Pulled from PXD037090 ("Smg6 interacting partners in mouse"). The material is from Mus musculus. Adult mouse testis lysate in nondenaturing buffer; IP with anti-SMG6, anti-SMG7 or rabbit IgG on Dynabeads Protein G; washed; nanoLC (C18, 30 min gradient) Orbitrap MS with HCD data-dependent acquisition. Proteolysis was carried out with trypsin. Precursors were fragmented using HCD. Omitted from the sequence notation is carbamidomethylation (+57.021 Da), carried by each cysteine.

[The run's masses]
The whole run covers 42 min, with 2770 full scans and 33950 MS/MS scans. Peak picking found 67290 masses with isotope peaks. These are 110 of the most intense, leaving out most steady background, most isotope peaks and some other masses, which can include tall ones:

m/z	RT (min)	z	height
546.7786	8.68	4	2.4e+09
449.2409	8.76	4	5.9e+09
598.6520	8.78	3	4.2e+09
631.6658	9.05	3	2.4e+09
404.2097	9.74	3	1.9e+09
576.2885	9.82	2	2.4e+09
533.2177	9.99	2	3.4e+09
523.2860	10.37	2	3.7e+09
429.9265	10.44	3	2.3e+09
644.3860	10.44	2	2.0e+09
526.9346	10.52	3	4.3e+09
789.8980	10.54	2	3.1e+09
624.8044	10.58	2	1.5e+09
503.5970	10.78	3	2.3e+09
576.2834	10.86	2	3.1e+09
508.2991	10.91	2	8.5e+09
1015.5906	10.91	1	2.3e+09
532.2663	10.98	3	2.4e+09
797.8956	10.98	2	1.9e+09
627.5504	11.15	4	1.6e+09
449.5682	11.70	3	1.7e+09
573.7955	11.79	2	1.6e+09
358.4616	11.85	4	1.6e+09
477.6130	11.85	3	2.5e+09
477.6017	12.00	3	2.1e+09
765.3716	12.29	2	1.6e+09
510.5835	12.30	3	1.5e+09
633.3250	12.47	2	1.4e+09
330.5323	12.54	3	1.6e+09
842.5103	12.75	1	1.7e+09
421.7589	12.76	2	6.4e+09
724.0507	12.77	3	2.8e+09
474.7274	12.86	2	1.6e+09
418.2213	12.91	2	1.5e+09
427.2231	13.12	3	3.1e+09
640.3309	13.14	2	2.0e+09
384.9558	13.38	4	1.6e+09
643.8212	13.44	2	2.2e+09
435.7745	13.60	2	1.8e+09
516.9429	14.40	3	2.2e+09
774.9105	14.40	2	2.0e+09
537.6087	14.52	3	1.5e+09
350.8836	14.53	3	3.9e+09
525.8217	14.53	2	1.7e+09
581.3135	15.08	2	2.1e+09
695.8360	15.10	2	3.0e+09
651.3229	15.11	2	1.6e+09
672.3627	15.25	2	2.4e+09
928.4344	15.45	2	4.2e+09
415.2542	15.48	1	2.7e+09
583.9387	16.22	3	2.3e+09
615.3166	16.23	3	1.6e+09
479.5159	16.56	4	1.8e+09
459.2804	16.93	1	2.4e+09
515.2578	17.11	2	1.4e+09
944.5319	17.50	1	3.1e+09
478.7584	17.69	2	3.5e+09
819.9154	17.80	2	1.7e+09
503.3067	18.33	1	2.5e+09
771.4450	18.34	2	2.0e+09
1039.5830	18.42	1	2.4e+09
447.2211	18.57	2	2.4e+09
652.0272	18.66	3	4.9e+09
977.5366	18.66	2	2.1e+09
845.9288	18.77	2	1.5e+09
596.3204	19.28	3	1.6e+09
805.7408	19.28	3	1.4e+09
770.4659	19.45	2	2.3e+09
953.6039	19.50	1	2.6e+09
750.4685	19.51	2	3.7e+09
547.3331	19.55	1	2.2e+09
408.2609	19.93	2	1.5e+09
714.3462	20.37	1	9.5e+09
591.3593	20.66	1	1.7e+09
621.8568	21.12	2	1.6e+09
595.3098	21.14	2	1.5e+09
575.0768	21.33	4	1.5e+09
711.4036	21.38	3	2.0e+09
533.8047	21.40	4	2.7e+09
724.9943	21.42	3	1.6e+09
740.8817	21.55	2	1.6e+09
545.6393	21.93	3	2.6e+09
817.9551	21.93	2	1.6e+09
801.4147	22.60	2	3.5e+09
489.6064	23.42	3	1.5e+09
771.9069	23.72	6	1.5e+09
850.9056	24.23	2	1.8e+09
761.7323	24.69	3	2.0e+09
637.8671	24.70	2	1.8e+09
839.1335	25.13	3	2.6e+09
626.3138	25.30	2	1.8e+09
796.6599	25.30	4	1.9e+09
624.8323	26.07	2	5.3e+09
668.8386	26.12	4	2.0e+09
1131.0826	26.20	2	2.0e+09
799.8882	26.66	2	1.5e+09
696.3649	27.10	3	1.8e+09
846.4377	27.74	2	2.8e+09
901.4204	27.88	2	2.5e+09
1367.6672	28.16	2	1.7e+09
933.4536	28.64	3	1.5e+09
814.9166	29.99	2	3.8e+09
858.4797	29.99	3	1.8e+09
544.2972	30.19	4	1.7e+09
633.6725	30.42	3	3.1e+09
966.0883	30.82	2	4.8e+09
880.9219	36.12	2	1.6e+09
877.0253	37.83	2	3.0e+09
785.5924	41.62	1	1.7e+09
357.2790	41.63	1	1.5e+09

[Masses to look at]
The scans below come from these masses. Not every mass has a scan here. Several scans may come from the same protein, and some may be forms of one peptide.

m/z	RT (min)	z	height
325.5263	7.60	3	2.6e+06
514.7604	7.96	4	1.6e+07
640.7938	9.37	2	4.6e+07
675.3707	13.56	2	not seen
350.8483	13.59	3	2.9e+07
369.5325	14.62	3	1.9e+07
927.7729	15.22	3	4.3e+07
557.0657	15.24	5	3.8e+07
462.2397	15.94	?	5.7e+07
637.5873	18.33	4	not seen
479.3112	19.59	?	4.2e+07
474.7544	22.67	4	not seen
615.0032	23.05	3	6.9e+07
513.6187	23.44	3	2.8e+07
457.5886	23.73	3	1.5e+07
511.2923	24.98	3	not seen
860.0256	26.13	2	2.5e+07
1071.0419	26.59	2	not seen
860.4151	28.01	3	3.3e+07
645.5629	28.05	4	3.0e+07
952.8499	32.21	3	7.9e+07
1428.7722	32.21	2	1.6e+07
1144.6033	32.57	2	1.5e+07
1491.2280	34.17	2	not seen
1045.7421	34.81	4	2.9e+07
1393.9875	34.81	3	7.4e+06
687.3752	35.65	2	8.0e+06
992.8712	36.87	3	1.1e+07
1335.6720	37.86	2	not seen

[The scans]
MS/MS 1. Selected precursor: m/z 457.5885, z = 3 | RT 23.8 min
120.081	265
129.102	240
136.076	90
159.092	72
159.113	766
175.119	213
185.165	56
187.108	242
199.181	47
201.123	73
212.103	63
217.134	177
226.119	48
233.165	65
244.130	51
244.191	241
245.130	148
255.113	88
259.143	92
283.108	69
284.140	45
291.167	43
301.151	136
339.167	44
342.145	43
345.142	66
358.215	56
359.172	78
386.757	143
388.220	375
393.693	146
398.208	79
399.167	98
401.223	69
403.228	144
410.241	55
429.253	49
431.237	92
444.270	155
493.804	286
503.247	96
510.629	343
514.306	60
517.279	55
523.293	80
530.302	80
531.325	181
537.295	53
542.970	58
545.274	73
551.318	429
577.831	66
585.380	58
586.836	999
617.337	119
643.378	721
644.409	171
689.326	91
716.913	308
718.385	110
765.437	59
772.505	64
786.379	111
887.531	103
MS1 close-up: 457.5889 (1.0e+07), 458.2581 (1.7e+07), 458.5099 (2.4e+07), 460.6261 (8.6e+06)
Fragment annotation:
ion	m/z
y3 +SGK	291.167
y4 +P	388.220
y5 +D	503.247
y6 +W	689.326
y7 +P	786.379
y7^2+	393.693
b5	585.380
y1-18	129.102
y2-17	187.108
immonium W	159.092
Possible identities:
- VKIMLPWDPSGK (probable, 90%)
From: Small ribosomal subunit protein uS3 (Rps3, P62908)
Likely also present: SVNPFLADVDKLKLDR (4+, m/z 458.26): y1 175.119, b3 301.151, y3 403.228, y4 531.325, b5 545.274, y5 644.409, y6 772.505, y7 887.531

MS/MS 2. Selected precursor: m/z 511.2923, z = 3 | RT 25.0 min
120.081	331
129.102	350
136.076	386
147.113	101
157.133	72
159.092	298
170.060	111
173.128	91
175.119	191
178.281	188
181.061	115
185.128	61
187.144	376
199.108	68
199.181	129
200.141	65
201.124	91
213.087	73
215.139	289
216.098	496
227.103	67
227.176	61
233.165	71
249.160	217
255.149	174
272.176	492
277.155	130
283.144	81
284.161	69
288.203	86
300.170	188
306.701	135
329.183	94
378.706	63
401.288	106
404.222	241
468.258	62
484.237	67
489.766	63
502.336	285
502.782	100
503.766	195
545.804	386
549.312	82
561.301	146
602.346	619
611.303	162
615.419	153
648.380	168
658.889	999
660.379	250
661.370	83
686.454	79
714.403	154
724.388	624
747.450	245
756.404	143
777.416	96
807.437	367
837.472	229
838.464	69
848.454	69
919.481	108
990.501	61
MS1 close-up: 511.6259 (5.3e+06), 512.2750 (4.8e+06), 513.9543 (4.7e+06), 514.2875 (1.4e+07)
Fragment annotation:
ion	m/z
y1 +R	175.119
y5^2+	306.701
y9^2+	545.804
y10^2+ +L	602.346
y11^2+ +L	658.889
b2 +SQ	216.098
b3 +L	329.183
y12-17^2+	714.403
immonium Y	136.076
Possible identities:
- SQLLSYIDRLAPR (confident, 99%)
From: DNA replication licensing factor MCM7 (Mcm7, Q61881)

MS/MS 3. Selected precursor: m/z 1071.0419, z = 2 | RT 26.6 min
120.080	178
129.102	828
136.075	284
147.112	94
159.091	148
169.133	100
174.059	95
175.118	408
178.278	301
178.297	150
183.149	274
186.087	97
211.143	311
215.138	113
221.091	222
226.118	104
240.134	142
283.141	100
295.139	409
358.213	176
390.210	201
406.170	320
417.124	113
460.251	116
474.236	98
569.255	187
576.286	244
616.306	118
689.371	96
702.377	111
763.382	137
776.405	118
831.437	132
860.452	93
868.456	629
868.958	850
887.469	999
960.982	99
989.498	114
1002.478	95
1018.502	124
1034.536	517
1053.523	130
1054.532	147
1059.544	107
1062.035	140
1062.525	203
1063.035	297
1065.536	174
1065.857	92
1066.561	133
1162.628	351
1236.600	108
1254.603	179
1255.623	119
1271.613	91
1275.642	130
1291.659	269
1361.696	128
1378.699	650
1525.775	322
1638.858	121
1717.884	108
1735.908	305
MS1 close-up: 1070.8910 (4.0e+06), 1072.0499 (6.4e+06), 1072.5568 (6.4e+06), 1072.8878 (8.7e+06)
Fragment annotation:
ion	m/z
y1 +R	175.118
y4 +SGA	390.210
y5 +W	576.286
y6 +L	689.371
y8 +PT	887.469
y9 +F	1034.536
y10 +K	1162.628
y11 +E	1291.659
y12 +S	1378.699
y13 +F	1525.775
y14 +L	1638.858
y15 +P	1735.908
y15^2+	868.456
y18^2+ +GGQ	989.498
b2 +YG	221.091
b4 +GQ	406.170
b6 +PL	616.306
b7 +F	763.382
b11	1254.603
y15-18	1717.884
b11-18	1236.600
precursor-18^2+	1062.035
precursor-17^2+	1062.525
internal-PL-28	183.149
internal-GQ	186.087
internal-PL	211.143
internal-TL	215.138
internal-QP	226.118
internal-GQP	283.141
internal-PLF	358.213
internal-PLFSEK	702.377
immonium F	120.080
immonium Y	136.075
immonium W	159.091
y15^2+ isotope	868.958
precursor-17^2+ isotope	1063.035
Possible identities:
- YGGQPLFSEKFPTLWSGAR (confident, 99%)
From: Heterogeneous nuclear ribonucleoprotein U-like protein 2 (Hnrnpul2, Q00PI9)

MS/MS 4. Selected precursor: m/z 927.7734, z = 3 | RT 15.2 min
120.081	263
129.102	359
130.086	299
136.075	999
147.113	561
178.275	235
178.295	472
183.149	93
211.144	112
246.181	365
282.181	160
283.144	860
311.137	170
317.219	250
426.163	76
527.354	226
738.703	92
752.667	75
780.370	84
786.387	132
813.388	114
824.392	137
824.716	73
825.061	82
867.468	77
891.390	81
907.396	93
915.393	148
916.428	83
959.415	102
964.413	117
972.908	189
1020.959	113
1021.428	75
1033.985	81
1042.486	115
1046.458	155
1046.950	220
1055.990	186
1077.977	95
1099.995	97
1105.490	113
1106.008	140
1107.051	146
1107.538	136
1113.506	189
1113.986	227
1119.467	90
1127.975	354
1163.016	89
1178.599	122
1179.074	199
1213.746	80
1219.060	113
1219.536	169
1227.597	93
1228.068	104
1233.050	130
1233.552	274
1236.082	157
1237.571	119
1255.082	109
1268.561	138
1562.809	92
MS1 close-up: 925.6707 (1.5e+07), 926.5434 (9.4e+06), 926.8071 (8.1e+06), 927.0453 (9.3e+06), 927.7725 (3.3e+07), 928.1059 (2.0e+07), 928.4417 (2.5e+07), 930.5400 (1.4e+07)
Fragment annotation:
ion	m/z
y1 +K	147.113
y2 +V	246.181
y3 +A	317.219
y5 +PL	527.354
y13	1562.809
y23^2+	1236.082
y23^3+	824.392
b2 +YF	311.137
b3 +D	426.163
b12	1219.536
b19^2+	1046.458
b20^2+ +Y	1127.975
b22^2+ +PL	1233.050
b23^2+ +A	1268.561
y1-18	129.102
y1-17	130.086
y23-17^2+	1227.597
b20-17^2+	1119.467
a2	283.144
internal-PL-28	183.149
internal-PL	211.144
internal-PLA	282.181
immonium F	120.081
immonium Y	136.075
b19^2+ isotope	1046.950
b22^2+ isotope	1233.552
Possible identities:
- YFDGSGGNNHAVEHYRETGYPLAVK (probable, 90%)
From: Ubiquitin carboxyl-terminal hydrolase 5 (Usp5, P56399)

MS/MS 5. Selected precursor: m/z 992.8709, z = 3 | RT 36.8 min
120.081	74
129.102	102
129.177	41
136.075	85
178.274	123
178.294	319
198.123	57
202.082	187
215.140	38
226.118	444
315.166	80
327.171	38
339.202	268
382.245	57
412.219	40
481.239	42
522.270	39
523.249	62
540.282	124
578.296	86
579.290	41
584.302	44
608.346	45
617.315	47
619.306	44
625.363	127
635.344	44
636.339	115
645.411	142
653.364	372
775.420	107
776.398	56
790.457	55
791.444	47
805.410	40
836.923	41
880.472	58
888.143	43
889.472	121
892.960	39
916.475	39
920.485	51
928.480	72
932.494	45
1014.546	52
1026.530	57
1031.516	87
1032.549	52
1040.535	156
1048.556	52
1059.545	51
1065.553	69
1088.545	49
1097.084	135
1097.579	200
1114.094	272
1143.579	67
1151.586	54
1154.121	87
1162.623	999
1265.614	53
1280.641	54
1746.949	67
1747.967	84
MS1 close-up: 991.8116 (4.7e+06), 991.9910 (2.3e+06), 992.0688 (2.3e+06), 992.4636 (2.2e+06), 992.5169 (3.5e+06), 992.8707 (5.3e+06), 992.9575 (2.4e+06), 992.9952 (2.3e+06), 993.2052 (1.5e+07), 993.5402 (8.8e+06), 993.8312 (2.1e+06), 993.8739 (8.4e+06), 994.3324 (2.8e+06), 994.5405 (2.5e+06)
Fragment annotation:
ion	m/z
y3 +HIL	382.245
y7	790.457
y16	1746.949
y21^2+	1114.094
y25^3+	888.143
b2 +SN	202.082
b3 +L	315.166
b4 +P	412.219
b5 +Q	540.282
b6 +L	653.364
y22-17^2+	1154.121
b5-18	522.270
b5-17	523.249
b6-18	635.344
b6-17	636.339
a6	625.363
internal-PQ-28	198.123
internal-PQ	226.118
internal-LPQ	339.202
internal-PPSAQ	481.239
internal-PPPSAQ	578.296
immonium Y	136.075
y16 isotope	1747.967
Possible identities:
- SNLPQLPPPSAQPVYNVIEAAHIASHIL (probable, 90%)
From: Dynein regulatory complex subunit 2 (Ccdc65, Q8VHI7)

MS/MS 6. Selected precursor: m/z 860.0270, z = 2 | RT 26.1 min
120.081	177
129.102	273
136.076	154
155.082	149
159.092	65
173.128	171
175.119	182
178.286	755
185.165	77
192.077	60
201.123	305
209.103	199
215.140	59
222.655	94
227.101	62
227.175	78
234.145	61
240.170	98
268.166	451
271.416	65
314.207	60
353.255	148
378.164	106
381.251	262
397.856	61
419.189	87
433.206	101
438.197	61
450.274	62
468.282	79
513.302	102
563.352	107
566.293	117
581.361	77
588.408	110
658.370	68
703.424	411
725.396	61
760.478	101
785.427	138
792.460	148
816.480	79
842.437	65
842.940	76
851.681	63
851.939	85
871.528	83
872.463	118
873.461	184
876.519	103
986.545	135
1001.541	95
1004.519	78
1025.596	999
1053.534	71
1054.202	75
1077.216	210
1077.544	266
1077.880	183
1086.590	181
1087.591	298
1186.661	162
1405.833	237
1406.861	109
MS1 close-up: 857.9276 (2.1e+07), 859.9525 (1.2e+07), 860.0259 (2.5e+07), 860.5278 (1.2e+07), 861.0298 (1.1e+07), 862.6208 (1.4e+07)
Fragment annotation:
ion	m/z
y2 +SK	234.145
y5 +KLI	588.408
y6 +D	703.424
y8 +PA	871.528
y10 +PG	1025.596
y10^2+	513.302
y14	1405.833
b2 +SL	201.123
b3 +L	314.207
b5 +PG	468.282
b6 +L	581.361
y1-18	129.102
b5-18	450.274
b6-18	563.352
a2	173.128
internal-LPG	268.166
internal-LLPG	381.251
internal-PGPAD	438.197
internal-PGPADK	566.293
Possible identities:
- SLLPGLLPGPADKLISK (confident, 99%)
From: Enhancer of mRNA-decapping protein 4 (Edc4, Q3UJB9)

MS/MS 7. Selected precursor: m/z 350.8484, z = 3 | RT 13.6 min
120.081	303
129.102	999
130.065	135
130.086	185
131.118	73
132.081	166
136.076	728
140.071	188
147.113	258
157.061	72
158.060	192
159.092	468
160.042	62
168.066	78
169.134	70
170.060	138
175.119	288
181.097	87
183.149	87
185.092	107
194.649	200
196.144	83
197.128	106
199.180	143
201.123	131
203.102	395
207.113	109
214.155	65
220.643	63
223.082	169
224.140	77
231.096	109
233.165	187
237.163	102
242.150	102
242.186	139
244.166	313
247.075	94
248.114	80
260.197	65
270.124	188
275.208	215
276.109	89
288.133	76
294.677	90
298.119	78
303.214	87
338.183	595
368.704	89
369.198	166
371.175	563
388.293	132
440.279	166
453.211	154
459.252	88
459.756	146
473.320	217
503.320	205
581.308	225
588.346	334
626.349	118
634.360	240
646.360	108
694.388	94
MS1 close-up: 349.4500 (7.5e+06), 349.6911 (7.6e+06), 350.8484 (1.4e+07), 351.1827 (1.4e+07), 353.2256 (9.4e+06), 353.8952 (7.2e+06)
Fragment annotation:
ion	m/z
y1 +K	147.113
y2 +K	275.208
y3 +L	388.293
y3^2+	194.649
y4 +D	503.320
y5 +M	634.360
b2 +TE	231.096
y1-18	129.102
y1-17	130.086
a2	203.102
immonium W	159.092
Possible identities:
- TEWMDLKK (confident, 99%)
From: La-related protein 7 (Larp7, Q05CL8)

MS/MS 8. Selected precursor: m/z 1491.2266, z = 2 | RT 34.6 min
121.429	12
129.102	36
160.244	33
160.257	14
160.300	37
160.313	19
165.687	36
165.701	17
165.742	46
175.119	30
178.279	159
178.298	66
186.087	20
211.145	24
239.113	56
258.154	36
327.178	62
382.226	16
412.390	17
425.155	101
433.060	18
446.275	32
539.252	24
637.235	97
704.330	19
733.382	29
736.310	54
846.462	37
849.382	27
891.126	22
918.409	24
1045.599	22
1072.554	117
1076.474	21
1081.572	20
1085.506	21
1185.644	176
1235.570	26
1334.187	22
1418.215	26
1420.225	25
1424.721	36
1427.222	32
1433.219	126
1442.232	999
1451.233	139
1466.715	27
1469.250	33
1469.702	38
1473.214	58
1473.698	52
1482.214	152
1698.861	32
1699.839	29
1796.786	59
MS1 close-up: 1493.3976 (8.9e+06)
Fragment annotation:
ion	m/z
y1 +R	175.119
y4 +ALS	446.275
y7 +ASE	733.382
y8 +I	846.462
y10 +PE	1072.554
y11 +I	1185.644
b2 +TR	258.154
b3 +S(+79.97)	425.155
b5 +PD	637.235
b6 +V	736.310
b7 +I	849.382
b14	1466.715
b17 +SQD	1796.786
b3-98	327.178
b5-98	539.252
b8-18	918.409
b10-18	1076.474
b17-98	1698.861
precursor-98^2+	1442.232
precursor-18^2+	1482.214
internal-IP	211.145
Possible identities:
- TRS(+79.97)PDVISSASTALSQDIPEIASEALSR (probable, 90%)
From: Enhancer of mRNA-decapping protein 4 (Edc4, Q3UJB9)

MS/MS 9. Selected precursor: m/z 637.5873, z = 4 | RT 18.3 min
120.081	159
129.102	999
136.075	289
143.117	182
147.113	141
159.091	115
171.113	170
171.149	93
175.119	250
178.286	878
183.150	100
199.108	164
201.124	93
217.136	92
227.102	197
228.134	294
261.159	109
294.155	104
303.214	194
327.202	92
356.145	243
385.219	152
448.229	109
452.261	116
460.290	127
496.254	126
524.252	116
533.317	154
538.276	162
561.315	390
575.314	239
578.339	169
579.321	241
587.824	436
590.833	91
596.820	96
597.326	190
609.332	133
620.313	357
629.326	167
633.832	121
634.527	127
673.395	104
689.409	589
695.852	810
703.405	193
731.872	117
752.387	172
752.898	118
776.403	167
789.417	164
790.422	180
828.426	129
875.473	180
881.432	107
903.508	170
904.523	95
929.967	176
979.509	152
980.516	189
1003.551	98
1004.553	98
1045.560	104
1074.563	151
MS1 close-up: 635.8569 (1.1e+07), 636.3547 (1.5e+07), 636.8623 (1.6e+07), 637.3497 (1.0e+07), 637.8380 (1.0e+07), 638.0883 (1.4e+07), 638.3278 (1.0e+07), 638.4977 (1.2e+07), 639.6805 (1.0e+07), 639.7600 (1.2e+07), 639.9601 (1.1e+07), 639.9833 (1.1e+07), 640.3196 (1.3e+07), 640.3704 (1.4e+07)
Fragment annotation:
ion	m/z
y1 +R	175.119
y4 +TIA	460.290
y5 +D	575.314
y6 +K	703.405
y8 +SL	903.508
y8^2+	452.261
y12^2+	695.852
y13^2+ +L	752.387
y15^2+ +EE	881.432
y16^2+ +P	929.967
y16^3+	620.313
b4	448.229
b5 +L	561.315
b6 +K	689.409
b10^2+	579.321
b7-17^2+	385.219
a5	533.317
internal-PEE	356.145
immonium Y	136.075
Possible identities:
- RYAGLKPEELPTCESLKDTIAR (confident, 99%)
From: Phosphoglycerate mutase 2 (Pgam2, O70250)

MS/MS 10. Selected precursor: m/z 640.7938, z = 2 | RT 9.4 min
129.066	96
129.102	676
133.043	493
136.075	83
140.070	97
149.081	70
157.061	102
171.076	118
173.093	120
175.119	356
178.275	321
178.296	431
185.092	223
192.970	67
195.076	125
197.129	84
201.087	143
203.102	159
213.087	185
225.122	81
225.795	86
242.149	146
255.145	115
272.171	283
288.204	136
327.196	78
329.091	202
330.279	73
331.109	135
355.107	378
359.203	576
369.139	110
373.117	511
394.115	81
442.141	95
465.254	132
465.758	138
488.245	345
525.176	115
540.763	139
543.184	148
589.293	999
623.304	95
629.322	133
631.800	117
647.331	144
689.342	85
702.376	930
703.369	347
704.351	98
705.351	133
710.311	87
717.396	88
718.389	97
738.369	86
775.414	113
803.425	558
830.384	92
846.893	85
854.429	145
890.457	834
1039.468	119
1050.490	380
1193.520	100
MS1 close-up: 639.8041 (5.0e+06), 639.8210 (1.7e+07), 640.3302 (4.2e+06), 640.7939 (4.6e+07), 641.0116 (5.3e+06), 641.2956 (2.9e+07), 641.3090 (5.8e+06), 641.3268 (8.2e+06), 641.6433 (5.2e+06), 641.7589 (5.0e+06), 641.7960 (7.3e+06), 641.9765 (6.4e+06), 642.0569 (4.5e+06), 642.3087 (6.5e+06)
Fragment annotation:
ion	m/z
y1 +R	175.119
y2 +P	272.171
y3 +S	359.203
y4 +E	488.245
y5 +T	589.293
y6 +L	702.376
y7 +T	803.425
y8 +S	890.457
y9 +C	1050.490
y2-17	255.145
b2-18	213.087
b3-18	373.117
a2	203.102
internal-SP	185.092
immonium C(cam)	133.043
Possible identities:
- ETCSTLTESPR (confident, 99%)
From: Enhancer of mRNA-decapping protein 4 (Edc4, Q3UJB9)

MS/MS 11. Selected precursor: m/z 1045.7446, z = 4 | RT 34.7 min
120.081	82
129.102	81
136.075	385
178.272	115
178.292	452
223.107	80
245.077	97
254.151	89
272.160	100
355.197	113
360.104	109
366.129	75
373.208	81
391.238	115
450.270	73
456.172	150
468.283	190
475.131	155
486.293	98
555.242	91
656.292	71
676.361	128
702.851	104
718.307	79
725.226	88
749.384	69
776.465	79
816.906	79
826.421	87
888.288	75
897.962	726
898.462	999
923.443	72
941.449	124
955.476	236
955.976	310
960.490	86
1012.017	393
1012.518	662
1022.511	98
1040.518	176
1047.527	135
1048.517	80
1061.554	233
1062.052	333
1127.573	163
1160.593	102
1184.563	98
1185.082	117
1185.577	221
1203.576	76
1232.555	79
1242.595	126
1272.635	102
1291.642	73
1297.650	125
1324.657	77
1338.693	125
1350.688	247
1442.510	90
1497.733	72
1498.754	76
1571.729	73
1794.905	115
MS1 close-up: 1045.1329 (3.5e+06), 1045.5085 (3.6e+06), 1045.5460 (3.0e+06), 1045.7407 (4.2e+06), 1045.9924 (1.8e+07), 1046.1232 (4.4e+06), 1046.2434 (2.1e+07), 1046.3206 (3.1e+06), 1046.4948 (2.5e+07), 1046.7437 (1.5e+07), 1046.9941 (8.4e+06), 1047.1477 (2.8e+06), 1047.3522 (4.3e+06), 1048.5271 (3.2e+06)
Fragment annotation:
ion	m/z
y3 +MLK	391.238
y6 +GID	676.361
y8 +HF	960.490
y9 +S	1047.527
y10 +L	1160.593
y11 +H	1297.650
y13 +AE	1497.733
y13^2+	749.384
y16 +PSL	1794.905
y16^2+	897.962
y17^2+ +D	955.476
y18^2+ +L	1012.017
y19^2+ +V	1061.554
y21^2+ +DM	1184.563
b3 +LGT	272.160
b5 +IT	486.293
b9	826.421
b10 +D	941.449
b11 +V	1040.518
b12 +Y	1203.576
y1-18	129.102
b3-18	254.151
b5-18	468.283
b10-18	923.443
b11-18	1022.511
b12-18	1185.577
b13-18	1272.635
a11	1012.518
internal-DE	245.077
internal-DED	360.104
internal-SYD	366.129
internal-GTIT	373.208
internal-PDGAD	456.172
internal-DEDD	475.131
immonium F	120.081
immonium Y	136.075
y16^2+ isotope	898.462
y17^2+ isotope	955.976
y19^2+ isotope	1062.052
Possible identities:
- LGTITPDGADVYSYDEDDMVLDPSLAEHLSHFGIDMLK (probable, 90%)
From: Ubiquitin carboxyl-terminal hydrolase 5 (Usp5, P56399)

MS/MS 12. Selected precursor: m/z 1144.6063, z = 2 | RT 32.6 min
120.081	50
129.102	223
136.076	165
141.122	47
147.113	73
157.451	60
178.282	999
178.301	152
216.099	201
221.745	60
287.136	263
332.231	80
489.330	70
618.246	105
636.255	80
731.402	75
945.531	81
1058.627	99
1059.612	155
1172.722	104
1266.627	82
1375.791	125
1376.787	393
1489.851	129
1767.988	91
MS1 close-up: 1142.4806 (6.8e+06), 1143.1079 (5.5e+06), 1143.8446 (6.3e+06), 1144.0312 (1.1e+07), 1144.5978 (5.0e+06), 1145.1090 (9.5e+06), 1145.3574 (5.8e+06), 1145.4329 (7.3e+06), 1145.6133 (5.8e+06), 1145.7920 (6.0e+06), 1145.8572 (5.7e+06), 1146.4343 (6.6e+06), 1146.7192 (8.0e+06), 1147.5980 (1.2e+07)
Fragment annotation: none
Possible identities: none found

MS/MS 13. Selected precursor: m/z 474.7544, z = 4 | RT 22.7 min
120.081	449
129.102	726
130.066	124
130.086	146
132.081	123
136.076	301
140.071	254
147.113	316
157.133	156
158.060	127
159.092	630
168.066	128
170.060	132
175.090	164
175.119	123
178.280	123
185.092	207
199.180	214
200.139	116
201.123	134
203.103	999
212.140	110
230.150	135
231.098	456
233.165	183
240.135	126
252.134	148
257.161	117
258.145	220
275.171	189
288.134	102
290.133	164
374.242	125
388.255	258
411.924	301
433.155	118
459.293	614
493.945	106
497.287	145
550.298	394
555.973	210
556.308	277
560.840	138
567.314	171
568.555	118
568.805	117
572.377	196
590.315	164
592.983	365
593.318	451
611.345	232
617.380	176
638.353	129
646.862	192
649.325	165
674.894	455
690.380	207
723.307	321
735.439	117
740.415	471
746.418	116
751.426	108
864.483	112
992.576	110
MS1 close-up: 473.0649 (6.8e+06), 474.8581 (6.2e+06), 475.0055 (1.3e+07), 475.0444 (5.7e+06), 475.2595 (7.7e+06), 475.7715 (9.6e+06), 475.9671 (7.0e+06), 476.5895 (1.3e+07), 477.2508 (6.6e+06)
Relative to scan 7, this peptide measures about 845.47 Da heavier. Shared peaks include scan 7's b2 and y1. Shifted by that mass, divided by the ion's charge: scan 7's y3^2+ to 617.380 (y10^2+ here).
Fragment annotation:
ion	m/z
y1 +K	147.113
y2 +Q	275.171
y3 +L	388.255
y4 +A	459.293
y4^2+	230.150
y5 +L	572.377
y6 +Y	735.439
y7 +E	864.483
y8 +K	992.576
y9^2+ +K	560.840
y10^2+ +L	617.380
y10^3+	411.924
y11^2+ +D	674.894
y12^2+ +M	740.415
y12^3+	493.945
y13^3+ +W	555.973
b2 +TE	231.098
y1-18	129.102
y1-17	130.086
y2-18	257.161
y2-17	258.145
a2	203.103
internal-WMD	433.155
immonium Y	136.076
immonium W	159.092
y13^3+ isotope	556.308
Possible identities:
- TEWMDLKKEYLALQK (confident, 99%)
From: La-related protein 7 (Larp7, Q05CL8)

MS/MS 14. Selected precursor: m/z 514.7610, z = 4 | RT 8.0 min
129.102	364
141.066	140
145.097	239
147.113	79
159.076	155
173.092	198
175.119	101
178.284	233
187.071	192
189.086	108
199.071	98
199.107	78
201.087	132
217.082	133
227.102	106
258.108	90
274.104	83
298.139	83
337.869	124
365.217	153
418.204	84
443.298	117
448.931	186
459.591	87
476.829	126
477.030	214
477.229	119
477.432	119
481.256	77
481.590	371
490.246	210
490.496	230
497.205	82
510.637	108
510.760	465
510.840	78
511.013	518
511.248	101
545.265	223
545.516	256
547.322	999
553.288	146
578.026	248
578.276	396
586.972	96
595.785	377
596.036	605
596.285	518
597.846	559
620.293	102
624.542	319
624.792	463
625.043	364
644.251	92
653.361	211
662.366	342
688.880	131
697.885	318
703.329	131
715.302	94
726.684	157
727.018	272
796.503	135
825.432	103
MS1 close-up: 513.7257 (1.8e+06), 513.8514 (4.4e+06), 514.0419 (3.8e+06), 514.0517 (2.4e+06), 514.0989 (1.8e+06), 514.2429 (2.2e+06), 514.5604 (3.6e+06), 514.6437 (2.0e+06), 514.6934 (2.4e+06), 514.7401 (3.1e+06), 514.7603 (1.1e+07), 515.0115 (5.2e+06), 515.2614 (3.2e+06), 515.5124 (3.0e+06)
Fragment annotation:
ion	m/z
y1 +K	147.113
y4 +PAK	443.298
y7 +PKQ	796.503
y10^2+ +PEA	547.322
y10^3+	365.217
y11^2+ +T	597.846
y12^2+ +E	662.366
y13^2+ +A	697.885
b2 +TA	173.092
y1-18	129.102
y12-18^2+	653.361
y13-18^2+	688.880
y16-18^2+	825.432
b7-18	644.251
a2	145.097
internal-SEG	274.104
internal-PEA	298.139
Possible identities:
- TASEGSEAETPEAPKQPAKK (probable, 90%)
From: La-related protein 7 (Larp7, Q05CL8)

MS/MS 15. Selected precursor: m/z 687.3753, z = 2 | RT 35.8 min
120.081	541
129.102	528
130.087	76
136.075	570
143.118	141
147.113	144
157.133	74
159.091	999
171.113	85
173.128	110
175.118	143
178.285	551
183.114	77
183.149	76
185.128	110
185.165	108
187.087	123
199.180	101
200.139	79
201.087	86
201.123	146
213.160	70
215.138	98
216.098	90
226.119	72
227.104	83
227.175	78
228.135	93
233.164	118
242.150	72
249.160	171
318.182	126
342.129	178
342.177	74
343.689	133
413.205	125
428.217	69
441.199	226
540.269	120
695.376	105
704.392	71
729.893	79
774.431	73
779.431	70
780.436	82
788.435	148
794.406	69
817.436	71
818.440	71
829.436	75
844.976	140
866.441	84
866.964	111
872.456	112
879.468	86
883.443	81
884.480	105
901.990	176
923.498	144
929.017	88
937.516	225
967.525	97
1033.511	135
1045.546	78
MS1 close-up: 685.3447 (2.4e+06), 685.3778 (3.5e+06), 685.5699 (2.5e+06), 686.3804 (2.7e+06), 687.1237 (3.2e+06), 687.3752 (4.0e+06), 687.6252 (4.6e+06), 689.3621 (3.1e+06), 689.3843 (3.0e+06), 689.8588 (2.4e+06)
Fragment annotation:
ion	m/z
y1 +R	175.118
y5	704.392
y6 +N	818.440
b2 +KA	200.139
b7	817.436
y5-18^2+	343.689
b2-17	183.114
immonium F	120.081
immonium W	159.091
Possible identities:
- KAWVANFERPR (possible, 60%)
- another sequence or form (possible, 40%)
From: Cryptochrome-1 (Cry1, P97784), if the peptide is right

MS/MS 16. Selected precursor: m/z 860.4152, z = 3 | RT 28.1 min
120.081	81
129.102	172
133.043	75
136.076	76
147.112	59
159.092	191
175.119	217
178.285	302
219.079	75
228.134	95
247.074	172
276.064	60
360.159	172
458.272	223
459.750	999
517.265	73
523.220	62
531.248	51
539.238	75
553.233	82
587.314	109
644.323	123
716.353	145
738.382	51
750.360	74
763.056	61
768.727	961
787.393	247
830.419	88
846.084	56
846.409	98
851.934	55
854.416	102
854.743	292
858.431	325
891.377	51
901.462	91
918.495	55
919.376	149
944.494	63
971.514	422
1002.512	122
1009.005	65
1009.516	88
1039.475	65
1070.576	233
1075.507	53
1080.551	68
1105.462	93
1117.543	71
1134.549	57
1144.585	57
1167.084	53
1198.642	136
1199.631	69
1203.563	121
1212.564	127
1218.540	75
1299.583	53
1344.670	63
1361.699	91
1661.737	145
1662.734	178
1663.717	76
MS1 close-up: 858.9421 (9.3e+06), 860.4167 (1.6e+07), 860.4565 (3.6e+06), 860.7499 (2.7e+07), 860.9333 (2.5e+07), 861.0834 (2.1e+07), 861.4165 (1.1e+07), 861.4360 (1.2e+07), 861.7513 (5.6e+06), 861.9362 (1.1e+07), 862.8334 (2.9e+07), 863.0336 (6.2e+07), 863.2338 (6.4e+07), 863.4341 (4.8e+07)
Fragment annotation:
ion	m/z
y1 +R	175.119
y8	918.495
y8^2+	459.750
y9^2+ +D	517.265
y10 +T	1134.549
y12 +NL	1361.699
y16^2+	944.494
y17^2+ +E	1009.005
y19^3+ +MR	768.727
b2 +CD	276.064
b7	919.376
b8 +W	1105.462
b8^2+	553.233
b9 +L	1218.540
b13	1661.737
y4-17	531.248
y5-17	644.323
y8-17	901.462
y10-17	1117.543
y12-17	1344.670
a1	133.043
a7	891.377
precursor-18^3+	854.416
precursor-17^3+	854.743
immonium W	159.092
y17^2+ isotope	1009.516
b13 isotope	1662.734
Possible identities:
- CDMRENLWLNLTDGSILCGRR (confident, 99%)
From: Ubiquitin carboxyl-terminal hydrolase 5 (Usp5, P56399)

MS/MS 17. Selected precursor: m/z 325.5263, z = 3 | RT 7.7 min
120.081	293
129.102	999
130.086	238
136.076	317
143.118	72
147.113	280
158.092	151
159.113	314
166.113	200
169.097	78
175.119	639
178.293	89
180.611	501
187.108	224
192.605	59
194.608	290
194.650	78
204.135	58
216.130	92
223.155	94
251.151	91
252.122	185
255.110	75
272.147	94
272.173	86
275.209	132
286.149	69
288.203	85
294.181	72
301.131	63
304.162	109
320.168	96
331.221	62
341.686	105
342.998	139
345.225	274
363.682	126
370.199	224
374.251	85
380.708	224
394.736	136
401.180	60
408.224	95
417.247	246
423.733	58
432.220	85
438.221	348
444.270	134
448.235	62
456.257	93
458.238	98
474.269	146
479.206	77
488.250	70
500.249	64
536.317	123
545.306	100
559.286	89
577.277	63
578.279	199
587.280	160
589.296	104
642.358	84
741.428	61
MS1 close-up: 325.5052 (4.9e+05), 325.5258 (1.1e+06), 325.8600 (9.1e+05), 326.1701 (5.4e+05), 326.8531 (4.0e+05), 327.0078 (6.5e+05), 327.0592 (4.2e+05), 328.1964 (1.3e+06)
Fragment annotation:
ion	m/z
y1 +K	147.113
y2 +K	275.209
y3^2+ +I	194.650
y6^2+ +RDE	394.736
y7^2+ +V	444.270
b2 +SV	187.108
b4 +RD	458.238
b5 +E	587.280
y1-18	129.102
y1-17	130.086
b2-18	169.097
a2	159.113
a5	559.286
Possible identities:
- SVRDEIKK (confident, 99%)
From: Enhancer of mRNA-decapping protein 4 (Edc4, Q3UJB9)

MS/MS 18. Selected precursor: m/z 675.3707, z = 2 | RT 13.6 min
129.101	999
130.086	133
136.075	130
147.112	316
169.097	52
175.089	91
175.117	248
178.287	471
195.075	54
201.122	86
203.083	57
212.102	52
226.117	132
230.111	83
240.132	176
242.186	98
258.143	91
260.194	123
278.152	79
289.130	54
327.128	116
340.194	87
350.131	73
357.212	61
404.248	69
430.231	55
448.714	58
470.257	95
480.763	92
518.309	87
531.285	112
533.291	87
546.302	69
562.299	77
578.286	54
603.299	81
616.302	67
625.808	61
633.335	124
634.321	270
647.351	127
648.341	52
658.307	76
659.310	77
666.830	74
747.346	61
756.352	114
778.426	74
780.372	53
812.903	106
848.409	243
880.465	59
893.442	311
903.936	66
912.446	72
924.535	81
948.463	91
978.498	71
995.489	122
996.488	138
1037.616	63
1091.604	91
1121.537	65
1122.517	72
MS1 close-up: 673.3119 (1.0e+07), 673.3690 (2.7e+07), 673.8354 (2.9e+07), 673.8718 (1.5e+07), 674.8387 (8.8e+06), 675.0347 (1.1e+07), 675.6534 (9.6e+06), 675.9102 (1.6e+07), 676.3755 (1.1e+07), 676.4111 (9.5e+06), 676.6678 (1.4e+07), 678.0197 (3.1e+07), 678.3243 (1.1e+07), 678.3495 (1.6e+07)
Fragment annotation:
ion	m/z
y1 +K	147.112
y3 +KE	404.248
y4 +E	533.291
y7 +YAI	880.465
y8 +D	995.489
y9^2+ +K	562.299
b4	470.257
y1-18	129.101
y1-17	130.086
y2-18	258.143
b5-17	616.302
immonium Y	136.075
y8 isotope	996.488
Possible identities:
- (+42.01)-ALKDYAIEKEK (confident, 99%)
From: DNA replication licensing factor MCM7 (Mcm7, Q61881)

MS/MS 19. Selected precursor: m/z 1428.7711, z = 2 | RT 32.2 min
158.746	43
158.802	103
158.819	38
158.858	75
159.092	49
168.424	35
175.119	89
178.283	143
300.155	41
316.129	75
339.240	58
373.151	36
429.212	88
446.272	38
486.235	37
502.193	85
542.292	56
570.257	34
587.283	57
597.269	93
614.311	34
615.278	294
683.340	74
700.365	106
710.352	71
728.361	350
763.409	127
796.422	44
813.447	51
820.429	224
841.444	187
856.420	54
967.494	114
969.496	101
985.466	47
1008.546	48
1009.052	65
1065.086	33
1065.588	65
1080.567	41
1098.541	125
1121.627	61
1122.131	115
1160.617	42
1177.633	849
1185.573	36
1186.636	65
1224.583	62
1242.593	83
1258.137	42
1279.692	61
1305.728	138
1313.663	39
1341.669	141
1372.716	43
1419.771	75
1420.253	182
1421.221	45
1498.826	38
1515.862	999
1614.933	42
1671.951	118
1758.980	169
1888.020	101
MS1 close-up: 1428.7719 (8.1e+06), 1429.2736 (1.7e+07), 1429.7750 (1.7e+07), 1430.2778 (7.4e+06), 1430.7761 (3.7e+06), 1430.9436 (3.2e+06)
Fragment annotation:
ion	m/z
y1 +R	175.119
y4 +TGI	446.272
y7 +PGY	763.409
y8 +G	820.429
y9 +F	967.494
y10 +L	1080.567
y11 +P	1177.633
y12 +K	1305.728
y14 +PL	1515.862
y15 +V	1614.933
y16 +G	1671.951
y17 +S	1758.980
y18 +E	1888.020
y19^2+ +Q	1008.546
y20^2+ +I	1065.086
y21^2+ +L	1121.627
b3 +IGE	300.155
b4 +W	486.235
b5 +E	615.278
b6 +L	728.361
b7 +I	841.444
b8 +Q	969.496
b9 +E	1098.541
b10 +S	1185.573
b11 +G	1242.593
b12 +V	1341.669
y11-17	1160.617
y14-17	1498.826
b5-18	597.269
b6-18	710.352
b11-18	1224.583
a5	587.283
a6	700.365
a7	813.447
a12	1313.663
precursor-18^2+	1419.771
precursor-17^2+	1420.253
internal-EW	316.129
internal-PLK	339.240
internal-GEW	373.151
internal-WEL	429.212
internal-GEWE	502.193
internal-WELI	542.292
immonium W	159.092
y19^2+ isotope	1009.052
y20^2+ isotope	1065.588
y21^2+ isotope	1122.131
Possible identities:
- IGEWELIQESGVPLKPLFGPGYTGIR (confident, 99%)
From: Ubiquitin carboxyl-terminal hydrolase 5 (Usp5, P56399)

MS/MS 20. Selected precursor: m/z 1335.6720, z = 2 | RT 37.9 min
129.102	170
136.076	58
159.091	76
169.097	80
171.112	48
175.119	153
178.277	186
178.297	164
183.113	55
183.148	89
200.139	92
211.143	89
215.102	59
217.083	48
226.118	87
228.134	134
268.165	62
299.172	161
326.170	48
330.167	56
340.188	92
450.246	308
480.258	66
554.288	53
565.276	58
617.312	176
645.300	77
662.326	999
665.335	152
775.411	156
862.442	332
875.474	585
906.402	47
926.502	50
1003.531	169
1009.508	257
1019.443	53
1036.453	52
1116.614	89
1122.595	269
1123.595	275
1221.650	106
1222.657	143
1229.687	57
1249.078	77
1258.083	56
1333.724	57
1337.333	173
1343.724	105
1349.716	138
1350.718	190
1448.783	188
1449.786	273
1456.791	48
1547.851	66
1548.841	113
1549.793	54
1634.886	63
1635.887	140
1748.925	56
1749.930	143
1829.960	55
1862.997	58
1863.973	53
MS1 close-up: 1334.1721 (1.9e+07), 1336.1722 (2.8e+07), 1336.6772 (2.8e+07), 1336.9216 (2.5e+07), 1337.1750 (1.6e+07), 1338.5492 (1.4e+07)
Fragment annotation:
ion	m/z
y1 +R	175.119
y3 +FQ	450.246
y4 +D	565.276
y5 +P	662.326
y6 +I	775.411
y7 +S	862.442
y8 +F	1009.508
y9 +L	1122.595
y10 +V	1221.650
y11 +Q	1349.716
y12 +V	1448.783
y13 +V	1547.851
y14 +S	1634.886
y15 +N	1748.925
b2 +NL	228.134
b9	1036.453
y5-17	645.300
a2	200.139
internal-LG	171.112
internal-IP-28	183.148
internal-IP	211.143
internal-IPD	326.170
immonium Y	136.076
y9 isotope	1123.595
y10 isotope	1222.657
y11 isotope	1350.718
y12 isotope	1449.786
Possible identities:
- NLGNSCYLNSVVQVLFSIPDFQR (confident, 99%)
From: Ubiquitin carboxyl-terminal hydrolase 5 (Usp5, P56399)

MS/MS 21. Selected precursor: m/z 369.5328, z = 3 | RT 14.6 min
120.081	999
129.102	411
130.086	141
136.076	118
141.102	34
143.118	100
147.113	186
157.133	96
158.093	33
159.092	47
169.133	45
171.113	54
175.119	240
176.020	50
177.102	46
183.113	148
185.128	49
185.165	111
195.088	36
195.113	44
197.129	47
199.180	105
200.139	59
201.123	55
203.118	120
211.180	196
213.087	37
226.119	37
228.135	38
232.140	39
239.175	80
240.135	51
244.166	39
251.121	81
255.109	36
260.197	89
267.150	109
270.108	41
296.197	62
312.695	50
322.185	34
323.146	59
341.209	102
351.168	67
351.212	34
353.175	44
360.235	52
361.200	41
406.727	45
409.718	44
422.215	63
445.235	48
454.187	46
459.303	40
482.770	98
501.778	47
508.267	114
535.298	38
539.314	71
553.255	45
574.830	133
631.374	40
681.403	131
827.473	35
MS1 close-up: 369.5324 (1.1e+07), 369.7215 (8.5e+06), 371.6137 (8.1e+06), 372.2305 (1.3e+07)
Fragment annotation:
ion	m/z
y1 +K	147.113
y2 +L	260.197
y4^2+ +QV	244.166
y5^2+ +H	312.695
y6 +G	681.403
y6^2+	341.209
y7^2+ +M	406.727
y1-18	129.102
y1-17	130.086
a2	267.150
internal-GHQ	323.146
internal-GHQV	422.215
internal-MGHQ	454.187
immonium F	120.081
Possible identities:
- FFMGHQVLK (confident, 99%)
From: X-ray repair cross-complementing protein 5 (Xrcc5, P27641)

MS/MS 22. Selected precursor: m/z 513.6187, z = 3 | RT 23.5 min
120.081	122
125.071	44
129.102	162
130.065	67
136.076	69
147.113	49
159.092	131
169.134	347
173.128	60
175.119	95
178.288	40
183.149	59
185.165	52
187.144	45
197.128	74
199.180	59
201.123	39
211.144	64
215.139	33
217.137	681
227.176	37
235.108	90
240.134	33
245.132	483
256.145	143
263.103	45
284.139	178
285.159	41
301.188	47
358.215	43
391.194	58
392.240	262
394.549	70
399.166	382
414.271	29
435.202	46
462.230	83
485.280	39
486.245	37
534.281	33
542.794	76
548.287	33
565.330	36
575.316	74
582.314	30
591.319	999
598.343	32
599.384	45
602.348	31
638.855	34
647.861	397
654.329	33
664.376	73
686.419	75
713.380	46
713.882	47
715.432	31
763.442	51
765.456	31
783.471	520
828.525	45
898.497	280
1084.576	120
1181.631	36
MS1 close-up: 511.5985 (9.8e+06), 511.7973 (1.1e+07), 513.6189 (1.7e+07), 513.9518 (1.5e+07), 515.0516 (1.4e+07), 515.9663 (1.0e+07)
Fragment annotation:
ion	m/z
y1 +K	147.113
y3 +GP	301.188
y4 +I	414.271
y6 +GK	599.384
y7 +S	686.419
y8 +P	783.471
y8^2+	392.240
y9 +D	898.497
y10 +W	1084.576
y10^2+	542.794
y11 +P	1181.631
y11^2+	591.319
y11^3+	394.549
y12^2+ +L	647.861
y13^2+ +M	713.380
b2 +IM	245.132
b3 +L	358.215
y1-18	129.102
y8-18	765.456
y10-17^2+	534.281
y11-18^2+	582.314
y12-18^2+	638.855
a2	217.137
internal-LP-28	183.149
internal-LP	211.144
internal-PW-28	256.145
internal-PW	284.139
internal-PWD	399.166
immonium W	159.092
y13^2+ isotope	713.882
Possible identities:
- IMLPWDPSGKIGPK (confident, 99%)
From: Small ribosomal subunit protein uS3 (Rps3, P62908)

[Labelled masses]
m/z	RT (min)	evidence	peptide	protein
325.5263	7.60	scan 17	SVRDEIKK	Edc4
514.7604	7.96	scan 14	TASEGSEAETPEAPKQPAKK	Larp7
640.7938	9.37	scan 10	ETCSTLTESPR	Edc4
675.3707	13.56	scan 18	(+42.01)-ALKDYAIEKEK	Mcm7
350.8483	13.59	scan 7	TEWMDLKK	Larp7
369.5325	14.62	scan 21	FFMGHQVLK	Xrcc5
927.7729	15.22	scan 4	YFDGSGGNNHAVEHYRETGYPLAVK	Usp5
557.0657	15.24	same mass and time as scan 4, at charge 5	YFDGSGGNNHAVEHYRETGYPLAVK	Usp5
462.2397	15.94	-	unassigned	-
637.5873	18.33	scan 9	RYAGLKPEELPTCESLKDTIAR	Pgam2
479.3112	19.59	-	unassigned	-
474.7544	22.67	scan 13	TEWMDLKKEYLALQK	Larp7
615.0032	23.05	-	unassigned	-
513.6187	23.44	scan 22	IMLPWDPSGKIGPK	Rps3
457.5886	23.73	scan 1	VKIMLPWDPSGK	Rps3
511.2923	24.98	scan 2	SQLLSYIDRLAPR	Mcm7
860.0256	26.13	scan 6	SLLPGLLPGPADKLISK	Edc4
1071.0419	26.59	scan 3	YGGQPLFSEKFPTLWSGAR	Hnrnpul2
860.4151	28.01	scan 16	CDMRENLWLNLTDGSILCGRR	Usp5
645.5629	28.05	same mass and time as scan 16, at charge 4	CDMRENLWLNLTDGSILCGRR	Usp5
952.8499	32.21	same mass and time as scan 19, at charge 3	IGEWELIQESGVPLKPLFGPGYTGIR	Usp5
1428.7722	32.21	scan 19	IGEWELIQESGVPLKPLFGPGYTGIR	Usp5
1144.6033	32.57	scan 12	unassigned	-
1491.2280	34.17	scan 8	TRS(+79.97)PDVISSASTALSQDIPEIASEALSR	Edc4
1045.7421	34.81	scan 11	LGTITPDGADVYSYDEDDMVLDPSLAEHLSHFGIDMLK	Usp5
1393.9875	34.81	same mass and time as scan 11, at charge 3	LGTITPDGADVYSYDEDDMVLDPSLAEHLSHFGIDMLK	Usp5
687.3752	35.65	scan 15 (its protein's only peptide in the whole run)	KAWVANFERPR (uncertain)	Cry1, if the peptide is right (rests on one peptide)
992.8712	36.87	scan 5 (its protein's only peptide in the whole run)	SNLPQLPPPSAQPVYNVIEAAHIASHIL	Ccdc65 (rests on one peptide)
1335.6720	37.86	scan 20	NLGNSCYLNSVVQVLFSIPDFQR	Usp5

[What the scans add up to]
- Scans 1 and 22: 2 peptides of Small ribosomal subunit protein uS3 (Rps3, P62908). These scans cover residues 186-201 of its 243 residues.
- Scans 2 and 18: 2 peptides of DNA replication licensing factor MCM7 (Mcm7, Q61881). These scans cover residues 2-12 and 388-400 of its 719 residues.
- Scans 4, 11, 16, 19 and 20: 5 peptides of Ubiquitin carboxyl-terminal hydrolase 5 (Usp5, P56399). These scans cover residues 202-285 and 304-352 of its 858 residues.
- Scans 6, 8, 10 and 17: 4 peptides of Enhancer of mRNA-decapping protein 4 (Edc4, Q3UJB9). These scans cover residues 683-699, 731-758, 841-851 and 1047-1054 of its 1406 residues.
- Scans 7, 13 and 14: 3 peptides of La-related protein 7 (Larp7, Q05CL8). These scans cover residues 251-270 and 378-392 of its 570 residues.